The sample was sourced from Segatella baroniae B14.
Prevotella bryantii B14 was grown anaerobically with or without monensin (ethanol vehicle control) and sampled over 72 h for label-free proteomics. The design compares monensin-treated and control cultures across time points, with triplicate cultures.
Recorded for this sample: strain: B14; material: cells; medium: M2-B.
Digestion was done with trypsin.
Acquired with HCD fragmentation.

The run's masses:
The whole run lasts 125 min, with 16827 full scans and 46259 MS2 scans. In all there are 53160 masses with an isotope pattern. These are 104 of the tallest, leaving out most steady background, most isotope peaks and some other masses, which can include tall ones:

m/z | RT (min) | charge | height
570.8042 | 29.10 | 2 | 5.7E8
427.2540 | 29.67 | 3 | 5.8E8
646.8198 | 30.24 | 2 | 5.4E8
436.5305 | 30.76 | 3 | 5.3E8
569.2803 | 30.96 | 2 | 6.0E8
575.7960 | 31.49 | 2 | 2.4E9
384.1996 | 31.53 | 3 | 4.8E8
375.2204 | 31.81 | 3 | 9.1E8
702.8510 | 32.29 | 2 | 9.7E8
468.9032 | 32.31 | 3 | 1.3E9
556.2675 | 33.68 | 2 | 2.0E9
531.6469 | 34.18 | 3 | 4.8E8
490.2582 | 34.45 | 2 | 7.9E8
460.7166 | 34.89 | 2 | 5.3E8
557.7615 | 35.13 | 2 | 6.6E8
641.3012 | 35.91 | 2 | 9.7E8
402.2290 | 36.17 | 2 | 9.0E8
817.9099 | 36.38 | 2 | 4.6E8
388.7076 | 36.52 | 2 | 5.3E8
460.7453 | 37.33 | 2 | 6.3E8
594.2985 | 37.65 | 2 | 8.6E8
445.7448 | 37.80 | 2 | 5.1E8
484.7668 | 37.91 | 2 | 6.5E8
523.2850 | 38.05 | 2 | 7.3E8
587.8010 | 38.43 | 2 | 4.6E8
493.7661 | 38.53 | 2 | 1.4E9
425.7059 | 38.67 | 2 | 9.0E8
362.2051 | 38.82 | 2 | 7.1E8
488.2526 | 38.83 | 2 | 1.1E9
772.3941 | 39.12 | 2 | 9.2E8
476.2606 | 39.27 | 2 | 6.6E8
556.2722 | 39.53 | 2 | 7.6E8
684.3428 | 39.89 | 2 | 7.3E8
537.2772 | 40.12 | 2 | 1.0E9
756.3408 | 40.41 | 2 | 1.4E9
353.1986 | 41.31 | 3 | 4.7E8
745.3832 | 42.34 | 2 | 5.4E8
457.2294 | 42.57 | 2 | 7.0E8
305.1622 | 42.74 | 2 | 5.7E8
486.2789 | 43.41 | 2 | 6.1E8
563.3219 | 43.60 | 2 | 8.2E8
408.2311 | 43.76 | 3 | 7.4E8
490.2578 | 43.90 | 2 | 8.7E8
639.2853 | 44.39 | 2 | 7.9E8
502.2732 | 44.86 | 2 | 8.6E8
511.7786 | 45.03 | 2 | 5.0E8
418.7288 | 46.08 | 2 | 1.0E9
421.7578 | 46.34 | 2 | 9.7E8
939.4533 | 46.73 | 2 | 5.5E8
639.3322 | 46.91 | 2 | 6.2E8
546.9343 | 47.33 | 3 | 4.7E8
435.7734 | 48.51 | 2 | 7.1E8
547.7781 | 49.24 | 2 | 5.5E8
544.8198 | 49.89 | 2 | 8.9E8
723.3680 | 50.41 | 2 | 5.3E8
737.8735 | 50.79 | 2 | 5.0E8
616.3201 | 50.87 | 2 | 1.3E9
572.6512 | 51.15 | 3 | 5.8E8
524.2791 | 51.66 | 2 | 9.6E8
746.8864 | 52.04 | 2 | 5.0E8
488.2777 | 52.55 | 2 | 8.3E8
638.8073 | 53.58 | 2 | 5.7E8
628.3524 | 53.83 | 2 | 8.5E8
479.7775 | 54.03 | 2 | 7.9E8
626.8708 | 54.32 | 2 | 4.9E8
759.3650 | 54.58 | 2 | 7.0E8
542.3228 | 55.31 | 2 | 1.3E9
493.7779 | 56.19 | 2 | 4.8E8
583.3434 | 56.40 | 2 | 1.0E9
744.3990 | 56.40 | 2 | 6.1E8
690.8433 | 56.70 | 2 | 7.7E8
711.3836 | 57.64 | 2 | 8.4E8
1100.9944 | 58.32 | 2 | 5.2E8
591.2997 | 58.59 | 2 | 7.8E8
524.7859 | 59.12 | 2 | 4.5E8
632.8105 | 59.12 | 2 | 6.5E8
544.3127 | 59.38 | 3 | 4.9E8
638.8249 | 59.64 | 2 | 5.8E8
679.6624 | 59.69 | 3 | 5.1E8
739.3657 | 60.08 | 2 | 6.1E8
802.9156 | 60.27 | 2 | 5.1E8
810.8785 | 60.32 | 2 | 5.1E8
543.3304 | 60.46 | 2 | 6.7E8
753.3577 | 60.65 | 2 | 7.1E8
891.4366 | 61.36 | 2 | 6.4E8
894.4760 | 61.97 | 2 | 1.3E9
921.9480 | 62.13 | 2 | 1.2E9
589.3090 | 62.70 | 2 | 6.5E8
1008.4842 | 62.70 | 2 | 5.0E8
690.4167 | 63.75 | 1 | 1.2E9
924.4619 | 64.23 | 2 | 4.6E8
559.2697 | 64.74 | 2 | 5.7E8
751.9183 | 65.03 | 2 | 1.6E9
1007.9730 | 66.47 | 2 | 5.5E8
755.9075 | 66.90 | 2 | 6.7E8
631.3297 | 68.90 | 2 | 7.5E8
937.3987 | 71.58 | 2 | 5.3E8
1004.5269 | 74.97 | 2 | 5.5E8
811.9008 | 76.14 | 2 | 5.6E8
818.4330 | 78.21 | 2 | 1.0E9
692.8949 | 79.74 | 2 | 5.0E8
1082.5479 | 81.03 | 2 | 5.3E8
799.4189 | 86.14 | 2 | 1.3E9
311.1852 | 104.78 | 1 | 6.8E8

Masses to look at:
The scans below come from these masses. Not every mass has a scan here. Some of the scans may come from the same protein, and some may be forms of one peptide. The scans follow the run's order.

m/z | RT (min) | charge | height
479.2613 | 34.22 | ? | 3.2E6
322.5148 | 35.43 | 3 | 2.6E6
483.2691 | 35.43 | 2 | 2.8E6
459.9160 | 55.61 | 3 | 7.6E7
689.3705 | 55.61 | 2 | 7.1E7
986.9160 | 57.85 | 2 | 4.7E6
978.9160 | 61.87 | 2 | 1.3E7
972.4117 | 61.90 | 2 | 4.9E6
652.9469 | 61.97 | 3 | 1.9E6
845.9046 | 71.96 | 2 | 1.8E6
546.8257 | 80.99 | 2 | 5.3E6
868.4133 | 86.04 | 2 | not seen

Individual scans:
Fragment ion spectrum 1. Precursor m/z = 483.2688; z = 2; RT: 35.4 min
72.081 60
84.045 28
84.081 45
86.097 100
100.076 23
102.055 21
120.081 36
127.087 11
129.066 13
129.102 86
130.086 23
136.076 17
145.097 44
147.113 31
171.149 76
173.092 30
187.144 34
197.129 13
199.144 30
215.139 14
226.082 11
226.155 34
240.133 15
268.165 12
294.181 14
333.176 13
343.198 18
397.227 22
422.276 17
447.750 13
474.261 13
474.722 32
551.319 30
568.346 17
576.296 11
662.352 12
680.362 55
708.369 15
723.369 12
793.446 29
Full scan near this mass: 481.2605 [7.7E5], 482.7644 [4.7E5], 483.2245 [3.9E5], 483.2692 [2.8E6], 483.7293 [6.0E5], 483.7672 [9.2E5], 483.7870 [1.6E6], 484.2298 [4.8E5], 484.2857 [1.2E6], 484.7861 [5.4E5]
Best candidate: ATIEEKFK
Assignment confidence: 99%
Not ruled out: none found
From: Thioredoxin (trx, D8DVT8, Segatella baroniae)
Peak assignments: 147.113 -> y_1; 294.181 -> y_2; 422.276 -> y_3; 551.319 -> y_4; 680.362 -> y_5; 793.446 -> y_6; 397.227 -> y_6²⁺; 447.750 -> y_7²⁺; 173.092 -> b_2; 129.102 -> y_1-H2O; 130.086 -> y_1-NH3; 662.352 -> y_5-H2O; 268.165 -> b_3-H2O; 145.097 -> a_2; 474.261 -> prec-H2O²⁺; 187.144 -> int(TI-CO); 197.129 -> int(TI-H2O); 215.139 -> int(TI); 84.045 -> E-H2O immonium; 84.081 -> K-NH3 immonium; 86.097 -> L/I immonium; 102.055 -> E immonium; 120.081 -> F immonium

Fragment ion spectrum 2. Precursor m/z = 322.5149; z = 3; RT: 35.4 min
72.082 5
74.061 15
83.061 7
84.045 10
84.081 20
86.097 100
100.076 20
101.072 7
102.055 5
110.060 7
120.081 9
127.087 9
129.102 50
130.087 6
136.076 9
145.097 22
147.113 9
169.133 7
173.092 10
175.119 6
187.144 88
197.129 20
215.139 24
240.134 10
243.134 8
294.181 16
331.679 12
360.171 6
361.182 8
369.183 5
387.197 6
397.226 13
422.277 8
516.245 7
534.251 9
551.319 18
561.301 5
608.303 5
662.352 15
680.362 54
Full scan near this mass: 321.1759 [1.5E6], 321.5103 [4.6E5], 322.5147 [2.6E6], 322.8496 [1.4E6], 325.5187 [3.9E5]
Same neutral mass as scan 1, at another charge and at about the same time. The peaks in common include scan 1's b_2, y_1, y_2, y_3, y_4, y_5 and y_6²⁺.
Best candidate: ATIEEKFK
Assignment confidence: 99%
Not ruled out: none found
From: Thioredoxin (trx, D8DVT8, Segatella baroniae)
Peak assignments: 147.113 -> y_1; 74.061 -> y_1²⁺; 294.181 -> y_2; 422.277 -> y_3; 551.319 -> y_4; 680.362 -> y_5; 397.226 -> y_6²⁺; 173.092 -> b_2; 129.102 -> y_1-H2O; 130.087 -> y_1-NH3; 662.352 -> y_5-H2O; 331.679 -> y_5-H2O²⁺; 145.097 -> a_2; 187.144 -> int(TI-CO); 197.129 -> int(TI-H2O); 215.139 -> int(TI); 243.134 -> int(IE); 84.045 -> E-H2O immonium; 84.081 -> K-NH3 immonium; 86.097 -> L/I immonium; 102.055 -> E immonium; 120.081 -> F immonium

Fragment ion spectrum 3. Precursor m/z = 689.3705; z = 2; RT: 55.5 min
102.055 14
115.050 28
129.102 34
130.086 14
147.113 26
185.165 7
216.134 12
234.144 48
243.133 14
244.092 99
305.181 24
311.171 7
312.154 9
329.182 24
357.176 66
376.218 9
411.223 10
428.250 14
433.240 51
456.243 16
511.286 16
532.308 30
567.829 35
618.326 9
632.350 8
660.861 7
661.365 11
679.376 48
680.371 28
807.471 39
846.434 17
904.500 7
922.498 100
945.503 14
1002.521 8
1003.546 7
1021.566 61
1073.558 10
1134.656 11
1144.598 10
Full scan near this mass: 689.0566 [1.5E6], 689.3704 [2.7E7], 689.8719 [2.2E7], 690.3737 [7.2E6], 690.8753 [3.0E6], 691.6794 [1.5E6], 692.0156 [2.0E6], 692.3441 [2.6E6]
Best candidate: GGELVDKFVGAASK
Assignment confidence: 99%
Not ruled out: none found
From: Thioredoxin (trx, D8DVT8, Segatella baroniae)
Peak assignments: 147.113 -> y_1; 234.144 -> y_2; 305.181 -> y_3; 376.218 -> y_4; 433.240 -> y_5; 532.308 -> y_6; 679.376 -> y_7; 807.471 -> y_8; 922.498 -> y_9; 1021.566 -> y_10; 511.286 -> y_10²⁺; 1134.656 -> y_11; 567.829 -> y_11²⁺; 632.350 -> y_12²⁺; 660.861 -> y_13²⁺; 115.050 -> b_2; 244.092 -> b_3; 357.176 -> b_4; 456.243 -> b_5; 846.434 -> b_8; 945.503 -> b_9; 1002.521 -> b_10; 1073.558 -> b_11; 1144.598 -> b_12; 129.102 -> y_1-H2O; 130.086 -> y_1-NH3; 216.134 -> y_2-H2O; 661.365 -> y_7-H2O; 329.182 -> a_4; 428.250 -> a_5; 680.371 -> prec-H2O²⁺; 243.133 -> int(EL); 102.055 -> E immonium

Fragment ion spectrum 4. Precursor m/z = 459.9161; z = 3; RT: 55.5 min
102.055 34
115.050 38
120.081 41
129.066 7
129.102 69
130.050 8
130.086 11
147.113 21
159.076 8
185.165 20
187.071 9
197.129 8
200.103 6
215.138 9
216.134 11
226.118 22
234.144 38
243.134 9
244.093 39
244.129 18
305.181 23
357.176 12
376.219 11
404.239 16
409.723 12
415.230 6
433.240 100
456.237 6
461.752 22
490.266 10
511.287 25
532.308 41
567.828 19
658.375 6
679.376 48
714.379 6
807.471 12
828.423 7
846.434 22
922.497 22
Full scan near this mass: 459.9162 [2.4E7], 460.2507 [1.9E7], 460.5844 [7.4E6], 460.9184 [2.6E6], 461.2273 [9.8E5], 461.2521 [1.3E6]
Same neutral mass as scan 3, at another charge and at about the same time. Recurring here: scan 3's y_4, y_5, y_6, y_7, y_8, y_9, y_10²⁺ and y_11²⁺.
Best candidate: GGELVDKFVGAASK
Assignment confidence: 99%
Not ruled out: none found
From: Thioredoxin (trx, D8DVT8, Segatella baroniae)
Peak assignments: 147.113 -> y_1; 234.144 -> y_2; 305.181 -> y_3; 376.219 -> y_4; 433.240 -> y_5; 532.308 -> y_6; 679.376 -> y_7; 807.471 -> y_8; 404.239 -> y_8²⁺; 922.497 -> y_9; 461.752 -> y_9²⁺; 511.287 -> y_10²⁺; 567.828 -> y_11²⁺; 115.050 -> b_2; 244.093 -> b_3; 357.176 -> b_4; 846.434 -> b_8; 129.102 -> y_1-H2O; 130.086 -> y_1-NH3; 216.134 -> y_2-H2O; 415.230 -> y_5-H2O; 828.423 -> b_8-H2O; 129.066 -> int(GA); 159.076 -> int(AS); 187.071 -> int(GE); 200.103 -> int(GAA); 215.138 -> int(EL-CO); 243.134 -> int(EL); 244.129 -> int(DK); 490.266 -> int(VDKF); 102.055 -> E immonium; 120.081 -> F immonium

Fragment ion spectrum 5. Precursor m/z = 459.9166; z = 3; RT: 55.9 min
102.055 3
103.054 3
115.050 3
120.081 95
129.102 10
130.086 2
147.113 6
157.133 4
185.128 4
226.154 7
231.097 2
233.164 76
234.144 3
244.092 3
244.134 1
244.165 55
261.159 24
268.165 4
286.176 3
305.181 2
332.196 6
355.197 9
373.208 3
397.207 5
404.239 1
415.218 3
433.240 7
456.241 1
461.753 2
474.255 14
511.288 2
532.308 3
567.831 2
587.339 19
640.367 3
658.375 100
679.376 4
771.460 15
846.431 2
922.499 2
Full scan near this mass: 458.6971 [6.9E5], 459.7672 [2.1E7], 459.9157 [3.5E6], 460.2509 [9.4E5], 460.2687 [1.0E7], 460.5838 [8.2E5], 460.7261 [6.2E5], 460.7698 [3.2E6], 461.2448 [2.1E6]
The same precursor as scan 4 and at about the same time. The peaks in common include scan 4's y_5, y_6, y_7, y_8²⁺, y_9, y_9²⁺, y_10²⁺ and y_11²⁺.
Best candidate: GGELVDKFVGAASK
Assignment confidence: 99%
Not ruled out: none found
From: Thioredoxin (trx, D8DVT8, Segatella baroniae)
Peak assignments: 147.113 -> y_1; 234.144 -> y_2; 305.181 -> y_3; 433.240 -> y_5; 532.308 -> y_6; 679.376 -> y_7; 404.239 -> y_8²⁺; 922.499 -> y_9; 461.753 -> y_9²⁺; 511.288 -> y_10²⁺; 567.831 -> y_11²⁺; 115.050 -> b_2; 244.092 -> b_3; 456.241 -> b_5; 846.431 -> b_8; 129.102 -> y_1-H2O; 130.086 -> y_1-NH3; 102.055 -> E immonium; 120.081 -> F immonium
Looks chimeric with: FLALTEPK (2+), giving 244.165 -> y_2; 261.159 -> b_2; 332.196 -> b_3; 373.208 -> y_3; 474.255 -> y_4; 587.339 -> y_5; 658.375 -> y_6; 771.460 -> y_7

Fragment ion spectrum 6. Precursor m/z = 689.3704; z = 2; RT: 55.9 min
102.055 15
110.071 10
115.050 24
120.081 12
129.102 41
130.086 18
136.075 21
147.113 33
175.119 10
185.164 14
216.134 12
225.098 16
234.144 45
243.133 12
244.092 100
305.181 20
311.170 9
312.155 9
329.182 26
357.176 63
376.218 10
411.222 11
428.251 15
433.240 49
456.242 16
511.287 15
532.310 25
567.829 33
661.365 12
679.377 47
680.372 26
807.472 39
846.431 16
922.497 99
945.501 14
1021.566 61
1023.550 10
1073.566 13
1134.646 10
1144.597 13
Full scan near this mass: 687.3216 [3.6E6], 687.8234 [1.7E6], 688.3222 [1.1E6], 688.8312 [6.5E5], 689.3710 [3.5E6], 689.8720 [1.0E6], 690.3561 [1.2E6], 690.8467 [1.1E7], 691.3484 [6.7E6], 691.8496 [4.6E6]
The same precursor as scan 3 and at about the same time. Shared peaks include that scan's y_6, y_7, y_8, y_9, y_10, y_10²⁺, y_11 and y_11²⁺.
Best candidate: GGELVDKFVGAASK
Assignment confidence: 99%
Not ruled out: none found
From: Thioredoxin (trx, D8DVT8, Segatella baroniae)
Peak assignments: 147.113 -> y_1; 234.144 -> y_2; 305.181 -> y_3; 376.218 -> y_4; 433.240 -> y_5; 532.310 -> y_6; 679.377 -> y_7; 807.472 -> y_8; 922.497 -> y_9; 1021.566 -> y_10; 511.287 -> y_10²⁺; 1134.646 -> y_11; 567.829 -> y_11²⁺; 115.050 -> b_2; 244.092 -> b_3; 357.176 -> b_4; 456.242 -> b_5; 846.431 -> b_8; 945.501 -> b_9; 1073.566 -> b_11; 1144.597 -> b_12; 129.102 -> y_1-H2O; 130.086 -> y_1-NH3; 216.134 -> y_2-H2O; 661.365 -> y_7-H2O; 329.182 -> a_4; 428.251 -> a_5; 680.372 -> prec-H2O²⁺; 243.133 -> int(EL); 102.055 -> E immonium; 120.081 -> F immonium

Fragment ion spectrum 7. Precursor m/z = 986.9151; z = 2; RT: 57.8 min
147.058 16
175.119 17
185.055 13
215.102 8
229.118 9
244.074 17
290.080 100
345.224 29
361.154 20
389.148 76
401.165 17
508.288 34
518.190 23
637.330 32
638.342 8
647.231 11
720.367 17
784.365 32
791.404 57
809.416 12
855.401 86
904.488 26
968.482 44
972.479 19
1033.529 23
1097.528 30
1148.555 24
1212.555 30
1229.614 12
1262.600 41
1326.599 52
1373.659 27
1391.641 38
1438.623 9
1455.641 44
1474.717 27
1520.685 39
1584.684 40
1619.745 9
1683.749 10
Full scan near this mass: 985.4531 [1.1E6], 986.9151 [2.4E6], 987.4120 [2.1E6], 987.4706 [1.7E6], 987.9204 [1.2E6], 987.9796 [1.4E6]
Best candidate: no confident match

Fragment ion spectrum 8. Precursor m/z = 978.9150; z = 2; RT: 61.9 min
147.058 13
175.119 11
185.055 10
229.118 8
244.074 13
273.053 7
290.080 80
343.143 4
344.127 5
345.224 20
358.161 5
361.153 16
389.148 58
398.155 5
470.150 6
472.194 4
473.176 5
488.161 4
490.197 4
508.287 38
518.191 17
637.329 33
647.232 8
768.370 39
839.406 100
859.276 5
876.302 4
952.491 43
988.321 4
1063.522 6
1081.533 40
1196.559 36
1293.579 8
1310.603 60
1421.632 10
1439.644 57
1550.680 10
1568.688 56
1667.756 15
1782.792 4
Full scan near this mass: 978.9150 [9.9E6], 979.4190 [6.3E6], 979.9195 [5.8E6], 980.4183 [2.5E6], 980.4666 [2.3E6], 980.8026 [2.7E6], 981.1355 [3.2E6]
Best candidate: C(pam)DVEENDEIAMEYGIR
Assignment confidence: 90%
Not ruled out: none found
From: Thioredoxin (trx, D8DVT8, Segatella baroniae)
Peak assignments: 175.119 -> y_1; 345.224 -> y_3; 508.287 -> y_4; 637.329 -> y_5; 768.370 -> y_6; 839.406 -> y_7; 952.491 -> y_8; 1081.533 -> y_9; 1196.559 -> y_10; 1310.603 -> y_11; 1439.644 -> y_12; 1568.688 -> y_13; 1667.756 -> y_14; 1782.792 -> y_15; 290.080 -> b_2; 389.148 -> b_3; 518.191 -> b_4; 647.232 -> b_5; 876.302 -> b_7; 1063.522 -> y_9-H2O; 1293.579 -> y_11-NH3; 1421.632 -> y_12-H2O; 1550.680 -> y_13-H2O; 859.276 -> b_7-NH3; 988.321 -> b_8-NH3; 147.058 -> a_1; 361.153 -> a_3; 490.197 -> a_4; 229.118 -> int(VE); 358.161 -> int(VEE); 488.161 -> int(EEND)

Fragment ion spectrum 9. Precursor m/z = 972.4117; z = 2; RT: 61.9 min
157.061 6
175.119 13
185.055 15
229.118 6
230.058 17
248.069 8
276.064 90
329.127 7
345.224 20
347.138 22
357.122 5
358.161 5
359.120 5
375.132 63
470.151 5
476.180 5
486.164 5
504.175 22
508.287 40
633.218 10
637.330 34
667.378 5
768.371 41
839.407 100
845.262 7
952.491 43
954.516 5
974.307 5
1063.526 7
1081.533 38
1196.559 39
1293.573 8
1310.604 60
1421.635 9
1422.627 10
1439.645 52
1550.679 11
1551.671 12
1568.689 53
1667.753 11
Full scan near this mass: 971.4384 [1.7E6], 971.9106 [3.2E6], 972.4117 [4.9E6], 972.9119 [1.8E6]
Best candidate: C(cam)DVEENDEIAMEYGIR with an M+1 precursor
Assignment confidence: 99%
Not ruled out: none found
From: Thioredoxin (trx, D8DVT8, Segatella baroniae)
Peak assignments: 175.119 -> y_1; 345.224 -> y_3; 508.287 -> y_4; 637.330 -> y_5; 768.371 -> y_6; 839.407 -> y_7; 952.491 -> y_8; 1081.533 -> y_9; 1196.559 -> y_10; 1310.604 -> y_11; 1439.645 -> y_12; 1568.689 -> y_13; 1667.753 -> y_14; 276.064 -> b_2; 375.132 -> b_3; 504.175 -> b_4; 633.218 -> b_5; 1063.526 -> y_9-H2O; 1293.573 -> y_11-NH3; 1421.635 -> y_12-H2O; 1422.627 -> y_12-NH3; 1550.679 -> y_13-H2O; 1551.671 -> y_13-NH3; 357.122 -> b_3-H2O; 486.164 -> b_4-H2O; 845.262 -> b_7-NH3; 974.307 -> b_8-NH3; 248.069 -> a_2; 347.138 -> a_3; 476.180 -> a_4; 229.118 -> int(VE); 358.161 -> int(VEE); 359.120 -> int(END)

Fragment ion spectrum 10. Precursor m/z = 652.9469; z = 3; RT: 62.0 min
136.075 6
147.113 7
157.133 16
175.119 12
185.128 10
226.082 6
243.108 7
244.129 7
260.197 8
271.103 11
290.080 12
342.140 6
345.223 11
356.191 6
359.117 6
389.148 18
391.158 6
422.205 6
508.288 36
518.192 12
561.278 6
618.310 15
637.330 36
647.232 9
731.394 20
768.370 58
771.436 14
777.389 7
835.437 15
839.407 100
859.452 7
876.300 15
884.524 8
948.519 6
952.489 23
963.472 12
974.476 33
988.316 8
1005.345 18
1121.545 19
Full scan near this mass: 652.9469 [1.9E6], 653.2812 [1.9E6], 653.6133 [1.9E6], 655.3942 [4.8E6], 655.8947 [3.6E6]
Best candidate: none found

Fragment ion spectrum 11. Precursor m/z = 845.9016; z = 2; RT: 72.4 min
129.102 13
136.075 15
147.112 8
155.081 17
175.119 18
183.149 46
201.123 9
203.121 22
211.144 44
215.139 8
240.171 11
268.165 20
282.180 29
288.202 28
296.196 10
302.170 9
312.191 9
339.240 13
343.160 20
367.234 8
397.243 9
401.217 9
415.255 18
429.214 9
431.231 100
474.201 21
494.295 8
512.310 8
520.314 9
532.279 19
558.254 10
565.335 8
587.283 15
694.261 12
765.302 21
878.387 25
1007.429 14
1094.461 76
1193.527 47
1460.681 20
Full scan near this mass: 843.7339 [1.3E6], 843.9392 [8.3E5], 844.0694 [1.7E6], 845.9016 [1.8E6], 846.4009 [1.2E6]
Best candidate: MVGPIVSELAN(-nh3)DYDGK
Assignment confidence: 70%
Not ruled out: none found
From: Thioredoxin (trx, D8DVT8, Segatella baroniae), if the peptide is right
Peak assignments: 147.112 -> y_1; 694.261 -> y_6; 765.302 -> y_7; 878.387 -> y_8; 1007.429 -> y_9; 1094.461 -> y_10; 1193.527 -> y_11; 1460.681 -> y_14; 129.102 -> y_1-H2O; 203.121 -> a_2; 268.165 -> int(GPI); 367.234 -> int(VGPI); 397.243 -> int(PIVS); 136.075 -> Y immonium

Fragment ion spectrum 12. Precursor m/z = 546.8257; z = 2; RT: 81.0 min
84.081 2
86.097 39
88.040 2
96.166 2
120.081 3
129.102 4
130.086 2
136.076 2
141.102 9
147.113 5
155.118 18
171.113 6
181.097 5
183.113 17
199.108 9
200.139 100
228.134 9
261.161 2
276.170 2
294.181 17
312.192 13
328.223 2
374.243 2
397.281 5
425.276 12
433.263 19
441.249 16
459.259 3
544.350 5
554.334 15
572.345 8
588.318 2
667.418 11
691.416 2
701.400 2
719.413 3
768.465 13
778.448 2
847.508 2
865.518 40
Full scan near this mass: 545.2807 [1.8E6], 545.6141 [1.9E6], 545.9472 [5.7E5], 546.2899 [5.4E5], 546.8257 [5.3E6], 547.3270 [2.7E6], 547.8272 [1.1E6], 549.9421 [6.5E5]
Best candidate: NIPTILFFK
Assignment confidence: 99%
Not ruled out: none found
From: Thioredoxin (trx, D8DVT8, Segatella baroniae)
Peak assignments: 147.113 -> y_1; 294.181 -> y_2; 441.249 -> y_3; 554.334 -> y_4; 667.418 -> y_5; 768.465 -> y_6; 865.518 -> y_7; 433.263 -> y_7²⁺; 228.134 -> b_2; 129.102 -> y_1-H2O; 130.086 -> y_1-NH3; 276.170 -> y_2-H2O; 847.508 -> y_7-H2O; 200.139 -> a_2; 171.113 -> int(PT-CO); 181.097 -> int(PT-H2O); 199.108 -> int(PT); 261.161 -> int(LF); 312.192 -> int(IPT); 328.223 -> int(TIL); 374.243 -> int(ILF); 425.276 -> int(IPTI); 572.345 -> int(PTILF); 719.413 -> int(PTILFF); 84.081 -> K-NH3 immonium; 86.097 -> L/I immonium; 120.081 -> F immonium

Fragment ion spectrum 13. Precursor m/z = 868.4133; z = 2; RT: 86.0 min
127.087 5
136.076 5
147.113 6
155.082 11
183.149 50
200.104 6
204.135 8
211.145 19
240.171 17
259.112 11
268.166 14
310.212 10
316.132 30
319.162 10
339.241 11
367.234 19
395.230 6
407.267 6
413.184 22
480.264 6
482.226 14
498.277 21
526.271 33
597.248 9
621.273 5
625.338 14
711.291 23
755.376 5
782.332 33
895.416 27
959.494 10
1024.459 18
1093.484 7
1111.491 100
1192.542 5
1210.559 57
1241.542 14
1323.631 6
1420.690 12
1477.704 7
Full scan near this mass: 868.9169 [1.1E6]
Best candidate: (fo)-MVGPIVSELANDYDGK
Assignment confidence: 90%
Not ruled out: none found
From: Thioredoxin (trx, D8DVT8, Segatella baroniae)
Peak assignments: 147.113 -> y_1; 204.135 -> y_2; 319.162 -> y_3; 482.226 -> y_4; 597.248 -> y_5; 711.291 -> y_6; 782.332 -> y_7; 895.416 -> y_8; 1024.459 -> y_9; 1111.491 -> y_10; 1210.559 -> y_11; 1323.631 -> y_12; 1420.690 -> y_13; 1477.704 -> y_14; 259.112 -> b_2; 316.132 -> b_3; 413.184 -> b_4; 526.271 -> b_5; 625.338 -> b_6; 1093.484 -> y_10-H2O; 1192.542 -> y_11-H2O; 498.277 -> a_5; 127.087 -> int(GP-CO); 155.082 -> int(GP); 183.149 -> int(PI-CO); 211.145 -> int(PI); 268.166 -> int(GPI); 310.212 -> int(PIV); 367.234 -> int(VGPI); 136.076 -> Y immonium

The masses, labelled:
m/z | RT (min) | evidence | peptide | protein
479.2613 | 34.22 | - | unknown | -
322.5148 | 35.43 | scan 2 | ATIEEKFK | trx
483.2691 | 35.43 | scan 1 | ATIEEKFK | trx
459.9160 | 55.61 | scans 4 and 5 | GGELVDKFVGAASK | trx
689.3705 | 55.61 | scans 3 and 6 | GGELVDKFVGAASK | trx
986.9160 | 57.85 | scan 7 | unknown | -
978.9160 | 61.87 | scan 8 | C(pam)DVEENDEIAMEYGIR | trx
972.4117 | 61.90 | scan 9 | C(cam)DVEENDEIAMEYGIR with an M+1 precursor | trx
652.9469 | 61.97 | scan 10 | unknown | -
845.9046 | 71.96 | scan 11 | MVGPIVSELAN(-nh3)DYDGK (uncertain) | trx, if the peptide is right
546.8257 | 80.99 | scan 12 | NIPTILFFK | trx
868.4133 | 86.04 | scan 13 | (fo)-MVGPIVSELANDYDGK | trx

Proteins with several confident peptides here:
- Scans 1, 2, 3, 4, 5, 6, 8, 9, 12 and 13: 5 peptides of Thioredoxin (trx, D8DVT8, Segatella baroniae). These scans cover residues 34-49 and 55-101 of its 104 residues. Scan 11 may belong here too.